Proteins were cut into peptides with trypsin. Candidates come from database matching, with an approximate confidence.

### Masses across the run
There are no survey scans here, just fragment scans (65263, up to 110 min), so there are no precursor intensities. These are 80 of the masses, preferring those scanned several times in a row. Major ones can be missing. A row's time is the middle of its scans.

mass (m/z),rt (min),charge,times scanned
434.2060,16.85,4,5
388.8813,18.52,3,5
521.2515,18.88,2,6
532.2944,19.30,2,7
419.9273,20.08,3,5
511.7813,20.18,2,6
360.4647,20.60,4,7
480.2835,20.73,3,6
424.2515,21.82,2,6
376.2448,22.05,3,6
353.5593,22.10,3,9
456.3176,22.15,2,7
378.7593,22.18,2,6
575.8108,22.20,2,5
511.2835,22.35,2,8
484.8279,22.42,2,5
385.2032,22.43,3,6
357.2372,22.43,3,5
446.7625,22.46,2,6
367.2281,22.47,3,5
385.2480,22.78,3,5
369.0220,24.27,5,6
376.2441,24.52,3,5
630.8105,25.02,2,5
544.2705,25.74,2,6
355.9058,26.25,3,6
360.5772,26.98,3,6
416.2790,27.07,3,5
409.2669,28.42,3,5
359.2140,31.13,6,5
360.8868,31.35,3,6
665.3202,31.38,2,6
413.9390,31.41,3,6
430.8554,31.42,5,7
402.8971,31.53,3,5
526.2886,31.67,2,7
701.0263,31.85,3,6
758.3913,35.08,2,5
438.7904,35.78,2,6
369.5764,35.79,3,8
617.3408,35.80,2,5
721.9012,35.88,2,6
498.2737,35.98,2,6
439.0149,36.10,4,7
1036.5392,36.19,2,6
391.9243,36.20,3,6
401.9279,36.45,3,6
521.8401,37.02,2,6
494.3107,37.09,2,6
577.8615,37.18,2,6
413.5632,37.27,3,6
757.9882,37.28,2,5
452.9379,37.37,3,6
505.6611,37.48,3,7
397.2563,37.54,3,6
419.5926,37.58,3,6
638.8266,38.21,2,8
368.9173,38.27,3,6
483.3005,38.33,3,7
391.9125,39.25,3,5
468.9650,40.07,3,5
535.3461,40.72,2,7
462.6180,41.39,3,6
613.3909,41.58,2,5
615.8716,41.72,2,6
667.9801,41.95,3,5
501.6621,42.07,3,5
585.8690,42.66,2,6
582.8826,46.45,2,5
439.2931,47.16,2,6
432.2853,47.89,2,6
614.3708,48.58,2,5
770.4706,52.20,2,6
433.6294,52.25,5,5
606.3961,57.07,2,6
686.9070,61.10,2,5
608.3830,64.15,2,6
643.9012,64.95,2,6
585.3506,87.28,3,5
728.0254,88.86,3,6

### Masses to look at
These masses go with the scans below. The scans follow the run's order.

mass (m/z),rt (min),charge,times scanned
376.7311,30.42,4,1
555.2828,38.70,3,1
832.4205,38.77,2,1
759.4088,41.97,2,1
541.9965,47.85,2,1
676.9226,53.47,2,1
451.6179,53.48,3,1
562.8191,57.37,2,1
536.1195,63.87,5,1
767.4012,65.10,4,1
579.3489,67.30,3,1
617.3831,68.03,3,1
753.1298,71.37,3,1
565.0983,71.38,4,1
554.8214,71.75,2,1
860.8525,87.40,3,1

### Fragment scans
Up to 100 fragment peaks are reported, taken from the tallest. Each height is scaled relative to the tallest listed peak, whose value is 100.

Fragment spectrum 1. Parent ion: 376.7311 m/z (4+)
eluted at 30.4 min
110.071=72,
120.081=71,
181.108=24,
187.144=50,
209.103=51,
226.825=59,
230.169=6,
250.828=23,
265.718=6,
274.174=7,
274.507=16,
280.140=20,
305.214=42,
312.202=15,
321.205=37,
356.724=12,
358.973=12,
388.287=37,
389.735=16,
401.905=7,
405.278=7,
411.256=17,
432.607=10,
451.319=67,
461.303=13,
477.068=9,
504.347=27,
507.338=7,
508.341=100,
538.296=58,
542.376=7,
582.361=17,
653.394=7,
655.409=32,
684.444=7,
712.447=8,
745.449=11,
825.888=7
Call: AHAK(+304.21)HFGK(+304.21) (near certain)
Matched peaks:
110.071 → imm H
120.081 → imm F
181.108 → a2
209.103 → b2
280.140 → b3
305.214 → intact tag
356.724 → b4^2
358.973 → y7^4
432.607 → y6^3
451.319 → y1
504.347 → int AK(+304.21)
508.341 → y2
655.409 → y3
684.444 → a4
712.447 → b4

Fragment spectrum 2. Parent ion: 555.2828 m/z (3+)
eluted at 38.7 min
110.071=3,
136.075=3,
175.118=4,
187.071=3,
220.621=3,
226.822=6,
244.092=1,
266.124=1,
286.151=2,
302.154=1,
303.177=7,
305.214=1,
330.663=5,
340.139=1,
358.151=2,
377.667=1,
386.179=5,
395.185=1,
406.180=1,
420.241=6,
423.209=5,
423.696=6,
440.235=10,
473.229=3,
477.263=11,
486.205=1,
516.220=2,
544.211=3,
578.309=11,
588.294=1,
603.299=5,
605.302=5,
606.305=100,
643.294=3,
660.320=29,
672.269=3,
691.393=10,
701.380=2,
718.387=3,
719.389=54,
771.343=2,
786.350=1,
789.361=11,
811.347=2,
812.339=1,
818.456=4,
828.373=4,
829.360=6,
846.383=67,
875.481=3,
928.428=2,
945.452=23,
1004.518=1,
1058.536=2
Call: (+304.21)-DGEIVGEGYHQR (near certain)
Matched peaks:
110.071 → imm H
136.075 → imm Y
175.118 → y1
187.071 → int GE
220.621 → y3^2
244.092 → int GEG
266.124 → int HQ
286.151 → y2-17
302.154 → y4^2
303.177 → y2
305.214 → intact tag
330.663 → y5^2
358.151 → int GYH
386.179 → y6-18^2
395.185 → y6^2
420.241 → b1
423.209 → y3-17
423.696 → y7^2
440.235 → y3
473.229 → y8^2
477.263 → b2
486.205 → int GYHQ
578.309 → a3
588.294 → b3-18
603.299 → y4
606.305 → b3
643.294 → y5-17
660.320 → y5
691.393 → a4
701.380 → b4-18
719.389 → b4
789.361 → y6
818.456 → b5
828.373 → y7-18
829.360 → y7-17
846.383 → y7
875.481 → b6
928.428 → y8-17
945.452 → y8
1004.518 → b7
1058.536 → y9

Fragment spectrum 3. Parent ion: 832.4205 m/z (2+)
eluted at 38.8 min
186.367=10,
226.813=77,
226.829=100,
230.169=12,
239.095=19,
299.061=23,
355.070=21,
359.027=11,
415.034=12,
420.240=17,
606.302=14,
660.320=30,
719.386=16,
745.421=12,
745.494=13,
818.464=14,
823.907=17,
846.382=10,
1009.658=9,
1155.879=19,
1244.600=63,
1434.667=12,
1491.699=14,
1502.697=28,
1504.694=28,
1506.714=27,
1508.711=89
Same neutral mass as scan 2, at another charge and at about the same time. Recurring here: scan 2's b1, b3, b4, b5, y5 and y7.
Call: (+304.21)-DGEIVGEGYHQR (very likely)
Matched peaks:
420.240 → b1
606.302 → b3
660.320 → y5
719.386 → b4
818.464 → b5
823.907 → precursor-17^2
846.382 → y7
1244.600 → y11

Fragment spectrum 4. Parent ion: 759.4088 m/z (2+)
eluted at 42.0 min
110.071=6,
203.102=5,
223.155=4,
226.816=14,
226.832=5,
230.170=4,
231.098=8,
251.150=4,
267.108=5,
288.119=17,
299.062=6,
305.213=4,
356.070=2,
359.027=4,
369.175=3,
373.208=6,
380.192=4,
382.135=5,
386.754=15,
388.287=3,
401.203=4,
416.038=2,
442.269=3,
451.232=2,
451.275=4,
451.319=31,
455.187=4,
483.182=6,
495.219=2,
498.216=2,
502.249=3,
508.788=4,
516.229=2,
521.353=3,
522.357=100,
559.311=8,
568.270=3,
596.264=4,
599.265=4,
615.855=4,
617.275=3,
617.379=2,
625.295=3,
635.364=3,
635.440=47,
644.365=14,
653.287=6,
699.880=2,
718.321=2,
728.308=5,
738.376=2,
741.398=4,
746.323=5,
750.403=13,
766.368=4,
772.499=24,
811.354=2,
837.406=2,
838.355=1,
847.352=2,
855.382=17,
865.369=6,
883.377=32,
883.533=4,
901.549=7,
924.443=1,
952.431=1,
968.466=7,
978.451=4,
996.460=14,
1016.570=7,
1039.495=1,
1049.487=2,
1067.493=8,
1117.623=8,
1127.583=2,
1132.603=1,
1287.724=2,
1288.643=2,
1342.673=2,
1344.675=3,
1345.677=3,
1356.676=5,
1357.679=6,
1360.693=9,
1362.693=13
Call: TEGLTDEHIAK(+304.21) (near certain)
Matched peaks:
110.071 → imm H
203.102 → a2
223.155 → int HI-28
231.098 → b2
251.150 → int HI
267.108 → int EH
288.119 → b3
305.213 → intact tag
373.208 → a4
380.192 → int EHI
382.135 → int DEH
401.203 → b4
442.269 → y5-18^2
451.232 → int EHIA
451.275 → y5^2
451.319 → y1
483.182 → int TDEH
495.219 → int DEHI
502.249 → b5
508.788 → y6^2
522.357 → y2
559.311 → y7^2
599.265 → b6-18
615.855 → y8^2
617.275 → b6
635.364 → y9-18^2
635.440 → y3
644.365 → y9^2
699.880 → y10-18^2
718.321 → a7
728.308 → b7-18
746.323 → b7
750.403 → precursor-18^2
772.499 → y4
855.382 → a8
865.369 → b8-18
883.377 → b8
883.533 → y5-18
901.549 → y5
968.466 → a9
978.451 → b9-18
996.460 → b9
1016.570 → y6
1049.487 → b10-18
1067.493 → b10
1117.623 → y7
1287.724 → y9

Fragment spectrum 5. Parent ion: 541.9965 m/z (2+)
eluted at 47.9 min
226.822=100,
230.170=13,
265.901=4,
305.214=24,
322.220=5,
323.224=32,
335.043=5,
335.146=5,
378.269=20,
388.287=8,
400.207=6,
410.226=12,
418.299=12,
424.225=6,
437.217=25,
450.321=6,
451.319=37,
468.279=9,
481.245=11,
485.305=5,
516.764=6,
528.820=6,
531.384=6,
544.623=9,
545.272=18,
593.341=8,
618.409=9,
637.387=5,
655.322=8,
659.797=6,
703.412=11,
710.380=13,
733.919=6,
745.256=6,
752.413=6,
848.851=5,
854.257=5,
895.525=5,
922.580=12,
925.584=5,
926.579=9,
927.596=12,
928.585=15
Call: no reliable match

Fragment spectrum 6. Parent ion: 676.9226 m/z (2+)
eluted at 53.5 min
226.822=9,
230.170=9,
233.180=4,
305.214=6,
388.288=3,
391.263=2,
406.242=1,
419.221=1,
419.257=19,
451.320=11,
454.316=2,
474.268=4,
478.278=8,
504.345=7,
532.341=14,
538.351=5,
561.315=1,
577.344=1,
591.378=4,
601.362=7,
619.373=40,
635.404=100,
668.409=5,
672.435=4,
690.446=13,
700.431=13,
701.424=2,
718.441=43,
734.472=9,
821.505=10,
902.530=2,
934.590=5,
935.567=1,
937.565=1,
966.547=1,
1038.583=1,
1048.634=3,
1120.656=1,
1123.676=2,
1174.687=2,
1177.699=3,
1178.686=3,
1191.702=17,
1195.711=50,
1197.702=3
Call: (+304.21)-NLSVPSK(+304.21) (near certain)
Matched peaks:
305.214 → intact tag
391.263 → a1
419.257 → b1
451.320 → y1
504.345 → a2
532.341 → b2
538.351 → y2
591.378 → a3
601.362 → b3-18
619.373 → b3
635.404 → y3
668.409 → precursor-17^2
690.446 → a4
700.431 → b4-18
718.441 → b4
734.472 → y4
821.505 → y5
902.530 → b6
934.590 → y6

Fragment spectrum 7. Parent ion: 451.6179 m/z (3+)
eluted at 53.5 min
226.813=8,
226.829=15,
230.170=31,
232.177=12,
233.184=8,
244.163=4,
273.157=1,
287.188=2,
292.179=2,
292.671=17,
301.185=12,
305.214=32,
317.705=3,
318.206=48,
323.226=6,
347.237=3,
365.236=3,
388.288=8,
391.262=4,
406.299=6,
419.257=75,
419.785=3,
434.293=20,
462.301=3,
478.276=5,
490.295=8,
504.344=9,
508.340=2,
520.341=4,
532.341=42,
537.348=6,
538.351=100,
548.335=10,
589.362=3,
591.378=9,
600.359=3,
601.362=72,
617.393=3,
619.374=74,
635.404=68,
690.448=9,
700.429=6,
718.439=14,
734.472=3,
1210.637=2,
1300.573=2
The same neutral mass as scan 6, at another charge and at about the same time. Recurring here: that scan's b1, b2, b3, b4, y2, y3 and y4.
Call: (+304.21)-NLSVPSK(+304.21) (very likely)
Matched peaks:
305.214 → intact tag
318.206 → y3^2
391.262 → a1
419.257 → b1
434.293 → y1-17
504.344 → a2
520.341 → y2-18
532.341 → b2
538.351 → y2
591.378 → a3
601.362 → b3-18
617.393 → y3-18
619.374 → b3
635.404 → y3
690.448 → a4
700.429 → b4-18
718.439 → b4
734.472 → y4

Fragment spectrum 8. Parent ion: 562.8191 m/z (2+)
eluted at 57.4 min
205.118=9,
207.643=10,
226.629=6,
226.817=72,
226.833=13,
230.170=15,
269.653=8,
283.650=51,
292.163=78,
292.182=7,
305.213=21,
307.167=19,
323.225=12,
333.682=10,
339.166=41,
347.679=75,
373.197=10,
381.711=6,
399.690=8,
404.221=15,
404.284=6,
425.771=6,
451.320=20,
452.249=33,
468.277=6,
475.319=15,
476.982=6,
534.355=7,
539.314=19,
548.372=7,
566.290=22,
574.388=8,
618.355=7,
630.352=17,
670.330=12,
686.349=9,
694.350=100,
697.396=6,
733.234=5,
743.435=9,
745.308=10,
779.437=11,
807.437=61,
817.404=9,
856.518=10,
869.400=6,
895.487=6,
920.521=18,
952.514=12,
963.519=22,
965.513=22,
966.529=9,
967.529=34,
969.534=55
Call: (+304.21)-M(+15.99)NQLLVS (near certain)
Matched peaks:
205.118 → y2
305.213 → intact tag
452.249 → b1
566.290 → b2
630.352 → b3-64
694.350 → b3
743.435 → b4-64
779.437 → a4
807.437 → b4
856.518 → b5-64
920.521 → b5

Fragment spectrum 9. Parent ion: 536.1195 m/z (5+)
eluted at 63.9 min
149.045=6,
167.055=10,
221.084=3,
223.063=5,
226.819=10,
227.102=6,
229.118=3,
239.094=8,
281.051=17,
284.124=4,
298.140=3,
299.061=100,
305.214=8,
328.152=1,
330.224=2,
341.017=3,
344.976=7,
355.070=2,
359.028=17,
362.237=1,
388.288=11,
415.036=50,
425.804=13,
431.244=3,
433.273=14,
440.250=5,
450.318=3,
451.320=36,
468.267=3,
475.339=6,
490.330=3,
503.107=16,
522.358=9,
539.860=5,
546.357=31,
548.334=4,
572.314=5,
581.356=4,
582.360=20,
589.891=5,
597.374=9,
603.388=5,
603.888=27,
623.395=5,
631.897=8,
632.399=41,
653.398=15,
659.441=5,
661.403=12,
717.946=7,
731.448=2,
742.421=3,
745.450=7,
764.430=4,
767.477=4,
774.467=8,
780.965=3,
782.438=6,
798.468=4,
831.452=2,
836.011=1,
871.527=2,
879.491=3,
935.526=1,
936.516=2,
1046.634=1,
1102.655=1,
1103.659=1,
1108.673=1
Call: (+304.21)-IK(+304.21)VEDQLVHAHFEAK(+304.21) (near certain)
Matched peaks:
305.214 → intact tag
425.804 → b2^2
451.320 → y1
468.267 → y5^2
475.339 → b3^2
522.358 → y2
539.860 → b4^2
572.314 → y7^2
581.356 → b10^3
597.374 → b5^2
661.403 → b6^2
717.946 → b7^2
742.421 → y10^2
767.477 → b8^2
798.468 → y4
836.011 → b9^2
871.527 → b10^2
935.526 → y5

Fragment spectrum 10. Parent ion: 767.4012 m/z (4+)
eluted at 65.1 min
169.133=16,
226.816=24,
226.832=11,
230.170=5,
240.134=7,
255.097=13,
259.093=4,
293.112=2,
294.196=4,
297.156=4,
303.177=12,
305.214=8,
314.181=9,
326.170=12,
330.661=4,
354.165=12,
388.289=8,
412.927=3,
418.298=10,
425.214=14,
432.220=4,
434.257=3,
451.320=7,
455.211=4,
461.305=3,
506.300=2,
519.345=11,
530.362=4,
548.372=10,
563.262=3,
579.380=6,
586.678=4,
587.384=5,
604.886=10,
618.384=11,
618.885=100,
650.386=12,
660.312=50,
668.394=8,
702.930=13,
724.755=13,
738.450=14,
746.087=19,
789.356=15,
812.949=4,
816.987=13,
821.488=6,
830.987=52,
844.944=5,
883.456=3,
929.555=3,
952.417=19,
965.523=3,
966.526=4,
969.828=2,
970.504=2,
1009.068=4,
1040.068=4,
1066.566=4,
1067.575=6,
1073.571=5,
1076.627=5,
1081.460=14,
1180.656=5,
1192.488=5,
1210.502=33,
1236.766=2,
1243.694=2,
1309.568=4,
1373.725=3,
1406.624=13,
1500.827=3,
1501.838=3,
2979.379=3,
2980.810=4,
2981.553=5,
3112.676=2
Call: (+304.21)-LTMGPK(+304.21)PAAGQPVEEYEPMEQR (near certain)
Matched peaks:
240.134 → int PAA
259.093 → int EE
293.112 → int EY
297.156 → int PAAG
303.177 → y2
305.214 → intact tag
326.170 → int PVE
330.661 → y5^2
418.298 → b1
425.214 → int PAAGQ
432.220 → y3
455.211 → int PVEE
519.345 → b2
530.362 → int PK(+304.21)
563.262 → y4
587.384 → int GPK(+304.21)
618.885 → b6^2
650.386 → b3
660.312 → y5
702.930 → b8^2
738.450 → b9^2
789.356 → y6
830.987 → b11^2
952.417 → y7
1081.460 → y8
1192.488 → y9-18
1210.502 → y9
1236.766 → b6
1309.568 → y10
1406.624 → y11

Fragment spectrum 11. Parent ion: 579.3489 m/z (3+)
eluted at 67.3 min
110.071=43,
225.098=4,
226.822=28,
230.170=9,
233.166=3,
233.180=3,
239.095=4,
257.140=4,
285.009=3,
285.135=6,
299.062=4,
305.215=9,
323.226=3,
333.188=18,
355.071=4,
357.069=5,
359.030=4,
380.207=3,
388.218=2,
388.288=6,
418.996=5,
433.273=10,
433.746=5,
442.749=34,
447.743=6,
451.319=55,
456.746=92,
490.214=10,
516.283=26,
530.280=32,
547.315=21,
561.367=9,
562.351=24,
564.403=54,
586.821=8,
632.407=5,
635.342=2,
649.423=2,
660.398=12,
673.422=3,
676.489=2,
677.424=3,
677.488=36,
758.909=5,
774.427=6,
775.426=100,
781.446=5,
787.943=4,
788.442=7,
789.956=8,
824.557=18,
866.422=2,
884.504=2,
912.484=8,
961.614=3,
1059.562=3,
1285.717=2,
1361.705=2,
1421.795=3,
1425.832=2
Call: (+304.21)-QNLDHFIIK(+304.21) (near certain)
Matched peaks:
110.071 → imm H
257.140 → int HF-28
285.135 → int HF
305.215 → intact tag
433.273 → b1
447.743 → b5-18^2
451.319 → y1
456.746 → b5^2
530.280 → b6^2
547.315 → b2
564.403 → y2
586.821 → b7^2
632.407 → a3
660.398 → b3
677.488 → y3
775.426 → b4
824.557 → y4
912.484 → b5
961.614 → y5
1059.562 → b6
1285.717 → b8

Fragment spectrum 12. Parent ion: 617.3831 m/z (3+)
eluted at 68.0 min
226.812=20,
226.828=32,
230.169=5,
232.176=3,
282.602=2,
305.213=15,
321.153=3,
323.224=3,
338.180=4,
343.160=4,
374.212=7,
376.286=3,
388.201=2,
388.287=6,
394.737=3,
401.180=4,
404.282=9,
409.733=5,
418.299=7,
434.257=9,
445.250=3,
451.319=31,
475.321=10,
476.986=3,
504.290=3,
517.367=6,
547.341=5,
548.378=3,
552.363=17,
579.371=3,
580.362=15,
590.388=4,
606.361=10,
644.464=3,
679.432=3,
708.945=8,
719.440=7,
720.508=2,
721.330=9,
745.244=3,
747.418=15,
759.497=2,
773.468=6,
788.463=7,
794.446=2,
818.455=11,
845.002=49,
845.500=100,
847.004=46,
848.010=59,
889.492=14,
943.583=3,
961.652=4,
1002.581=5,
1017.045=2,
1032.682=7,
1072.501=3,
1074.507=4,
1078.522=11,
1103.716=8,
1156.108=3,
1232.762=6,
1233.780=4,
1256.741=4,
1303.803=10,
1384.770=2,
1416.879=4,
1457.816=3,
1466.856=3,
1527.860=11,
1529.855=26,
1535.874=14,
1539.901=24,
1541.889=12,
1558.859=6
Call: (+304.21)-ELAEAAIQLK(+304.21)R (near certain)
Matched peaks:
305.213 → intact tag
434.257 → b1
547.341 → b2
552.363 → y7^2
590.388 → a3
708.945 → y10^2
720.508 → y3
747.418 → b4
818.455 → b5
889.492 → b6
961.652 → y5
1002.581 → b7
1032.682 → y6
1103.716 → y7
1232.762 → y8
1303.803 → y9
1416.879 → y10

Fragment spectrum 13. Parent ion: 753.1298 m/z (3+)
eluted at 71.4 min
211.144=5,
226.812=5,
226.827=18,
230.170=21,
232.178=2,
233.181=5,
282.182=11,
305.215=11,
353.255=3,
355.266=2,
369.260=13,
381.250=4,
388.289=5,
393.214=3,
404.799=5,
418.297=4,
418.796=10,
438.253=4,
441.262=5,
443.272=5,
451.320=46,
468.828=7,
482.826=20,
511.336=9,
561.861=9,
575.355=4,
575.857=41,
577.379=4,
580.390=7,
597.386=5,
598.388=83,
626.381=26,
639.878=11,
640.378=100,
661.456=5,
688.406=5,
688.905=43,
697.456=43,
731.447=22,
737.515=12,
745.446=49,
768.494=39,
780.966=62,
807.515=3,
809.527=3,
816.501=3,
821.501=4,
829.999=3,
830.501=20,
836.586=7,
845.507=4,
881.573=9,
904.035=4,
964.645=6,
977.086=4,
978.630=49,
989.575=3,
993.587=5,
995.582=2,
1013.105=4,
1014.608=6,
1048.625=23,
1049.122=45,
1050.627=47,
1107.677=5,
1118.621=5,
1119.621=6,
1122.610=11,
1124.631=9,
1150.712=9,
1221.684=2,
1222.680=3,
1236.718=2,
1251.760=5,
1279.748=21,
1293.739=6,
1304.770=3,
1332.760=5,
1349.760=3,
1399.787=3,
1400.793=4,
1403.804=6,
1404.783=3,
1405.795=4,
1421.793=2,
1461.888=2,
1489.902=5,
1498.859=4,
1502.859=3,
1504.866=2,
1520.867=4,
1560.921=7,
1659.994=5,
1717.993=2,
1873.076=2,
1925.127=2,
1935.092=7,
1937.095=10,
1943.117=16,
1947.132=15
Call: (+304.21)-K(+304.21)VQGEEPLAVFK(+304.21) (near certain)
Matched peaks:
211.144 → int PL
282.182 → int PLA
305.215 → intact tag
369.260 → b1^2
381.250 → int PLAV
418.796 → b2^2
451.320 → y1
482.826 → b3^2
511.336 → b4^2
575.857 → b5^2
598.388 → y2
640.378 → b6^2
688.905 → b7^2
697.456 → y3
737.515 → b1
745.446 → b8^2
768.494 → y4
780.966 → b9^2
821.501 → b10-18^2
830.501 → b10^2
836.586 → b2
881.573 → y5
904.035 → b11^2
964.645 → b3
978.630 → y6
1107.677 → y7
1150.712 → b5
1236.718 → y8
1251.760 → a6
1279.748 → b6
1293.739 → y9
1421.793 → y10
1502.859 → y11-18
1520.867 → y11
1560.921 → b9
1659.994 → b10

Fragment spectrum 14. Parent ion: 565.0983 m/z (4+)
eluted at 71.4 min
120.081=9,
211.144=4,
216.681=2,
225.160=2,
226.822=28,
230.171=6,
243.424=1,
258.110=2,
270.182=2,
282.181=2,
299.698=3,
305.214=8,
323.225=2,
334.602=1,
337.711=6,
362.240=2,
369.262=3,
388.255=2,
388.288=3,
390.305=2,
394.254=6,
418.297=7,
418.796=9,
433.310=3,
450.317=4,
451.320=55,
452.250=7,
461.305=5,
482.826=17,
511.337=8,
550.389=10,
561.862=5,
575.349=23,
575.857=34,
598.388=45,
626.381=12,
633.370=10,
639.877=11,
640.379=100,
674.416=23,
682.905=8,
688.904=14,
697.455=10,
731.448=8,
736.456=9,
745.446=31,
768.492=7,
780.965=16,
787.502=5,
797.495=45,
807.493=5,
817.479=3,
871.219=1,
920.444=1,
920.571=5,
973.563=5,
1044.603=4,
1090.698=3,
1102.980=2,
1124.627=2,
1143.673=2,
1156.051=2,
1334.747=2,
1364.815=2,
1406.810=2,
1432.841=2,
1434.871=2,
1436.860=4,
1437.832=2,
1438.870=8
Same neutral mass as scan 13, in a different charge state and at about the same time. The peaks in common include that scan's b6^2, b7^2, b8^2, b9^2, y1, y2, y3 and y4.
Call: (+304.21)-K(+304.21)VQGEEPLAVFK(+304.21) (near certain)
Matched peaks:
120.081 → imm F
211.144 → int PL
282.181 → int PLA
299.698 → y2^2
305.214 → intact tag
369.262 → b1^2
418.796 → b2^2
433.310 → y1-18
451.320 → y1
482.826 → b3^2
511.337 → b4^2
575.857 → b5^2
598.388 → y2
640.379 → b6^2
688.904 → b7^2
697.455 → y3
745.446 → b8^2
768.492 → y4
780.965 → b9^2

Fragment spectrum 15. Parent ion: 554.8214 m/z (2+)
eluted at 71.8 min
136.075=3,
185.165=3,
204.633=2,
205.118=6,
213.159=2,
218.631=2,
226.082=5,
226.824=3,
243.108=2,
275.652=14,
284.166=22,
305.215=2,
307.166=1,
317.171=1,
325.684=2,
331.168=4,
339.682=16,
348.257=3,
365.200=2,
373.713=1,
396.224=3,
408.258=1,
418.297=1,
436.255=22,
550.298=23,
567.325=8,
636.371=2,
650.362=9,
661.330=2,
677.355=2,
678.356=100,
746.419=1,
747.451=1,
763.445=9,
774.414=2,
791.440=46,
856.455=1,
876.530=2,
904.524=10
Against scan 8, the neutral mass is about 16.00 Da lighter. The peaks in common include scan 8's y2. Moved by the same mass: scan 8's b1 to 436.255, b2 to 550.298, b3 to 678.356, b4 to 791.440, b5 to 904.524.
Call: (+304.21)-MNQLLVS (near certain)
Matched peaks:
185.165 → int LV-28
205.118 → y2
213.159 → int LV
243.108 → int NQ
305.215 → intact tag
408.258 → a1
436.255 → b1
550.298 → b2
650.362 → a3
661.330 → b3-17
678.356 → b3
763.445 → a4
774.414 → b4-17
791.440 → b4
876.530 → a5
904.524 → b5

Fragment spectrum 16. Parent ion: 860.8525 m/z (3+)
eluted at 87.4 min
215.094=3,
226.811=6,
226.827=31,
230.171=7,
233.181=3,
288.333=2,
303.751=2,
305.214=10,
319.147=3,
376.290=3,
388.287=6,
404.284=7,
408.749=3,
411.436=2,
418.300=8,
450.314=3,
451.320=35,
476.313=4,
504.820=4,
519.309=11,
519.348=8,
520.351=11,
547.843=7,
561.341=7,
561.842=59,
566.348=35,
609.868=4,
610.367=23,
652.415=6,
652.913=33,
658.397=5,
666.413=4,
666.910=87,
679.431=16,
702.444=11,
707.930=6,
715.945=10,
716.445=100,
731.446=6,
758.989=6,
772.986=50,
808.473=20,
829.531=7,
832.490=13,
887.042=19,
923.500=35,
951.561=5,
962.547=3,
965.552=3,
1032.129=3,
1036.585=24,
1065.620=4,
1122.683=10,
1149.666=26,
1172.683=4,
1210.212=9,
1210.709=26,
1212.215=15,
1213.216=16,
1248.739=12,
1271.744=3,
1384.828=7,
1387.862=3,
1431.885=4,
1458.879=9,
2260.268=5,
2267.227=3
Call: (+304.21)-VDK(+304.21)GNPLVLLDEIDK(+304.21) (near certain)
Matched peaks:
305.214 → intact tag
376.290 → a1
404.284 → b1
451.320 → y1
476.313 → b3^2
504.820 → b4^2
519.309 → b2
561.842 → b5^2
566.348 → y2
610.367 → b6^2
658.397 → b7-17^2
666.910 → b7^2
679.431 → y3
707.930 → b8-17^2
716.445 → b8^2
772.986 → b9^2
808.473 → y4
829.531 → b10^2
887.042 → b11^2
923.500 → y5
951.561 → b12^2
1036.585 → y6
1065.620 → b14^2
1122.683 → b5
1149.666 → y7
1248.739 → y8
1431.885 → b8
1458.879 → y10

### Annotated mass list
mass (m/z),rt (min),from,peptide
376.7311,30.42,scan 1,AHAK(+304.21)HFGK(+304.21)
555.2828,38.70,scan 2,(+304.21)-DGEIVGEGYHQR
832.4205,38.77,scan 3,(+304.21)-DGEIVGEGYHQR
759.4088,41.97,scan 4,TEGLTDEHIAK(+304.21)
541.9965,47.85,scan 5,unknown
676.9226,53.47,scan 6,(+304.21)-NLSVPSK(+304.21)
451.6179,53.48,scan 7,(+304.21)-NLSVPSK(+304.21)
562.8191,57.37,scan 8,(+304.21)-M(+15.99)NQLLVS
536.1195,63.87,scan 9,(+304.21)-IK(+304.21)VEDQLVHAHFEAK(+304.21)
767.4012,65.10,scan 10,(+304.21)-LTMGPK(+304.21)PAAGQPVEEYEPMEQR
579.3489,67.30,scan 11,(+304.21)-QNLDHFIIK(+304.21)
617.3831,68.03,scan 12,(+304.21)-ELAEAAIQLK(+304.21)R
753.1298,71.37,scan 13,(+304.21)-K(+304.21)VQGEEPLAVFK(+304.21)
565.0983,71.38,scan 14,(+304.21)-K(+304.21)VQGEEPLAVFK(+304.21)
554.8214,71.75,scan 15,(+304.21)-MNQLLVS
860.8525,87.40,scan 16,(+304.21)-VDK(+304.21)GNPLVLLDEIDK(+304.21)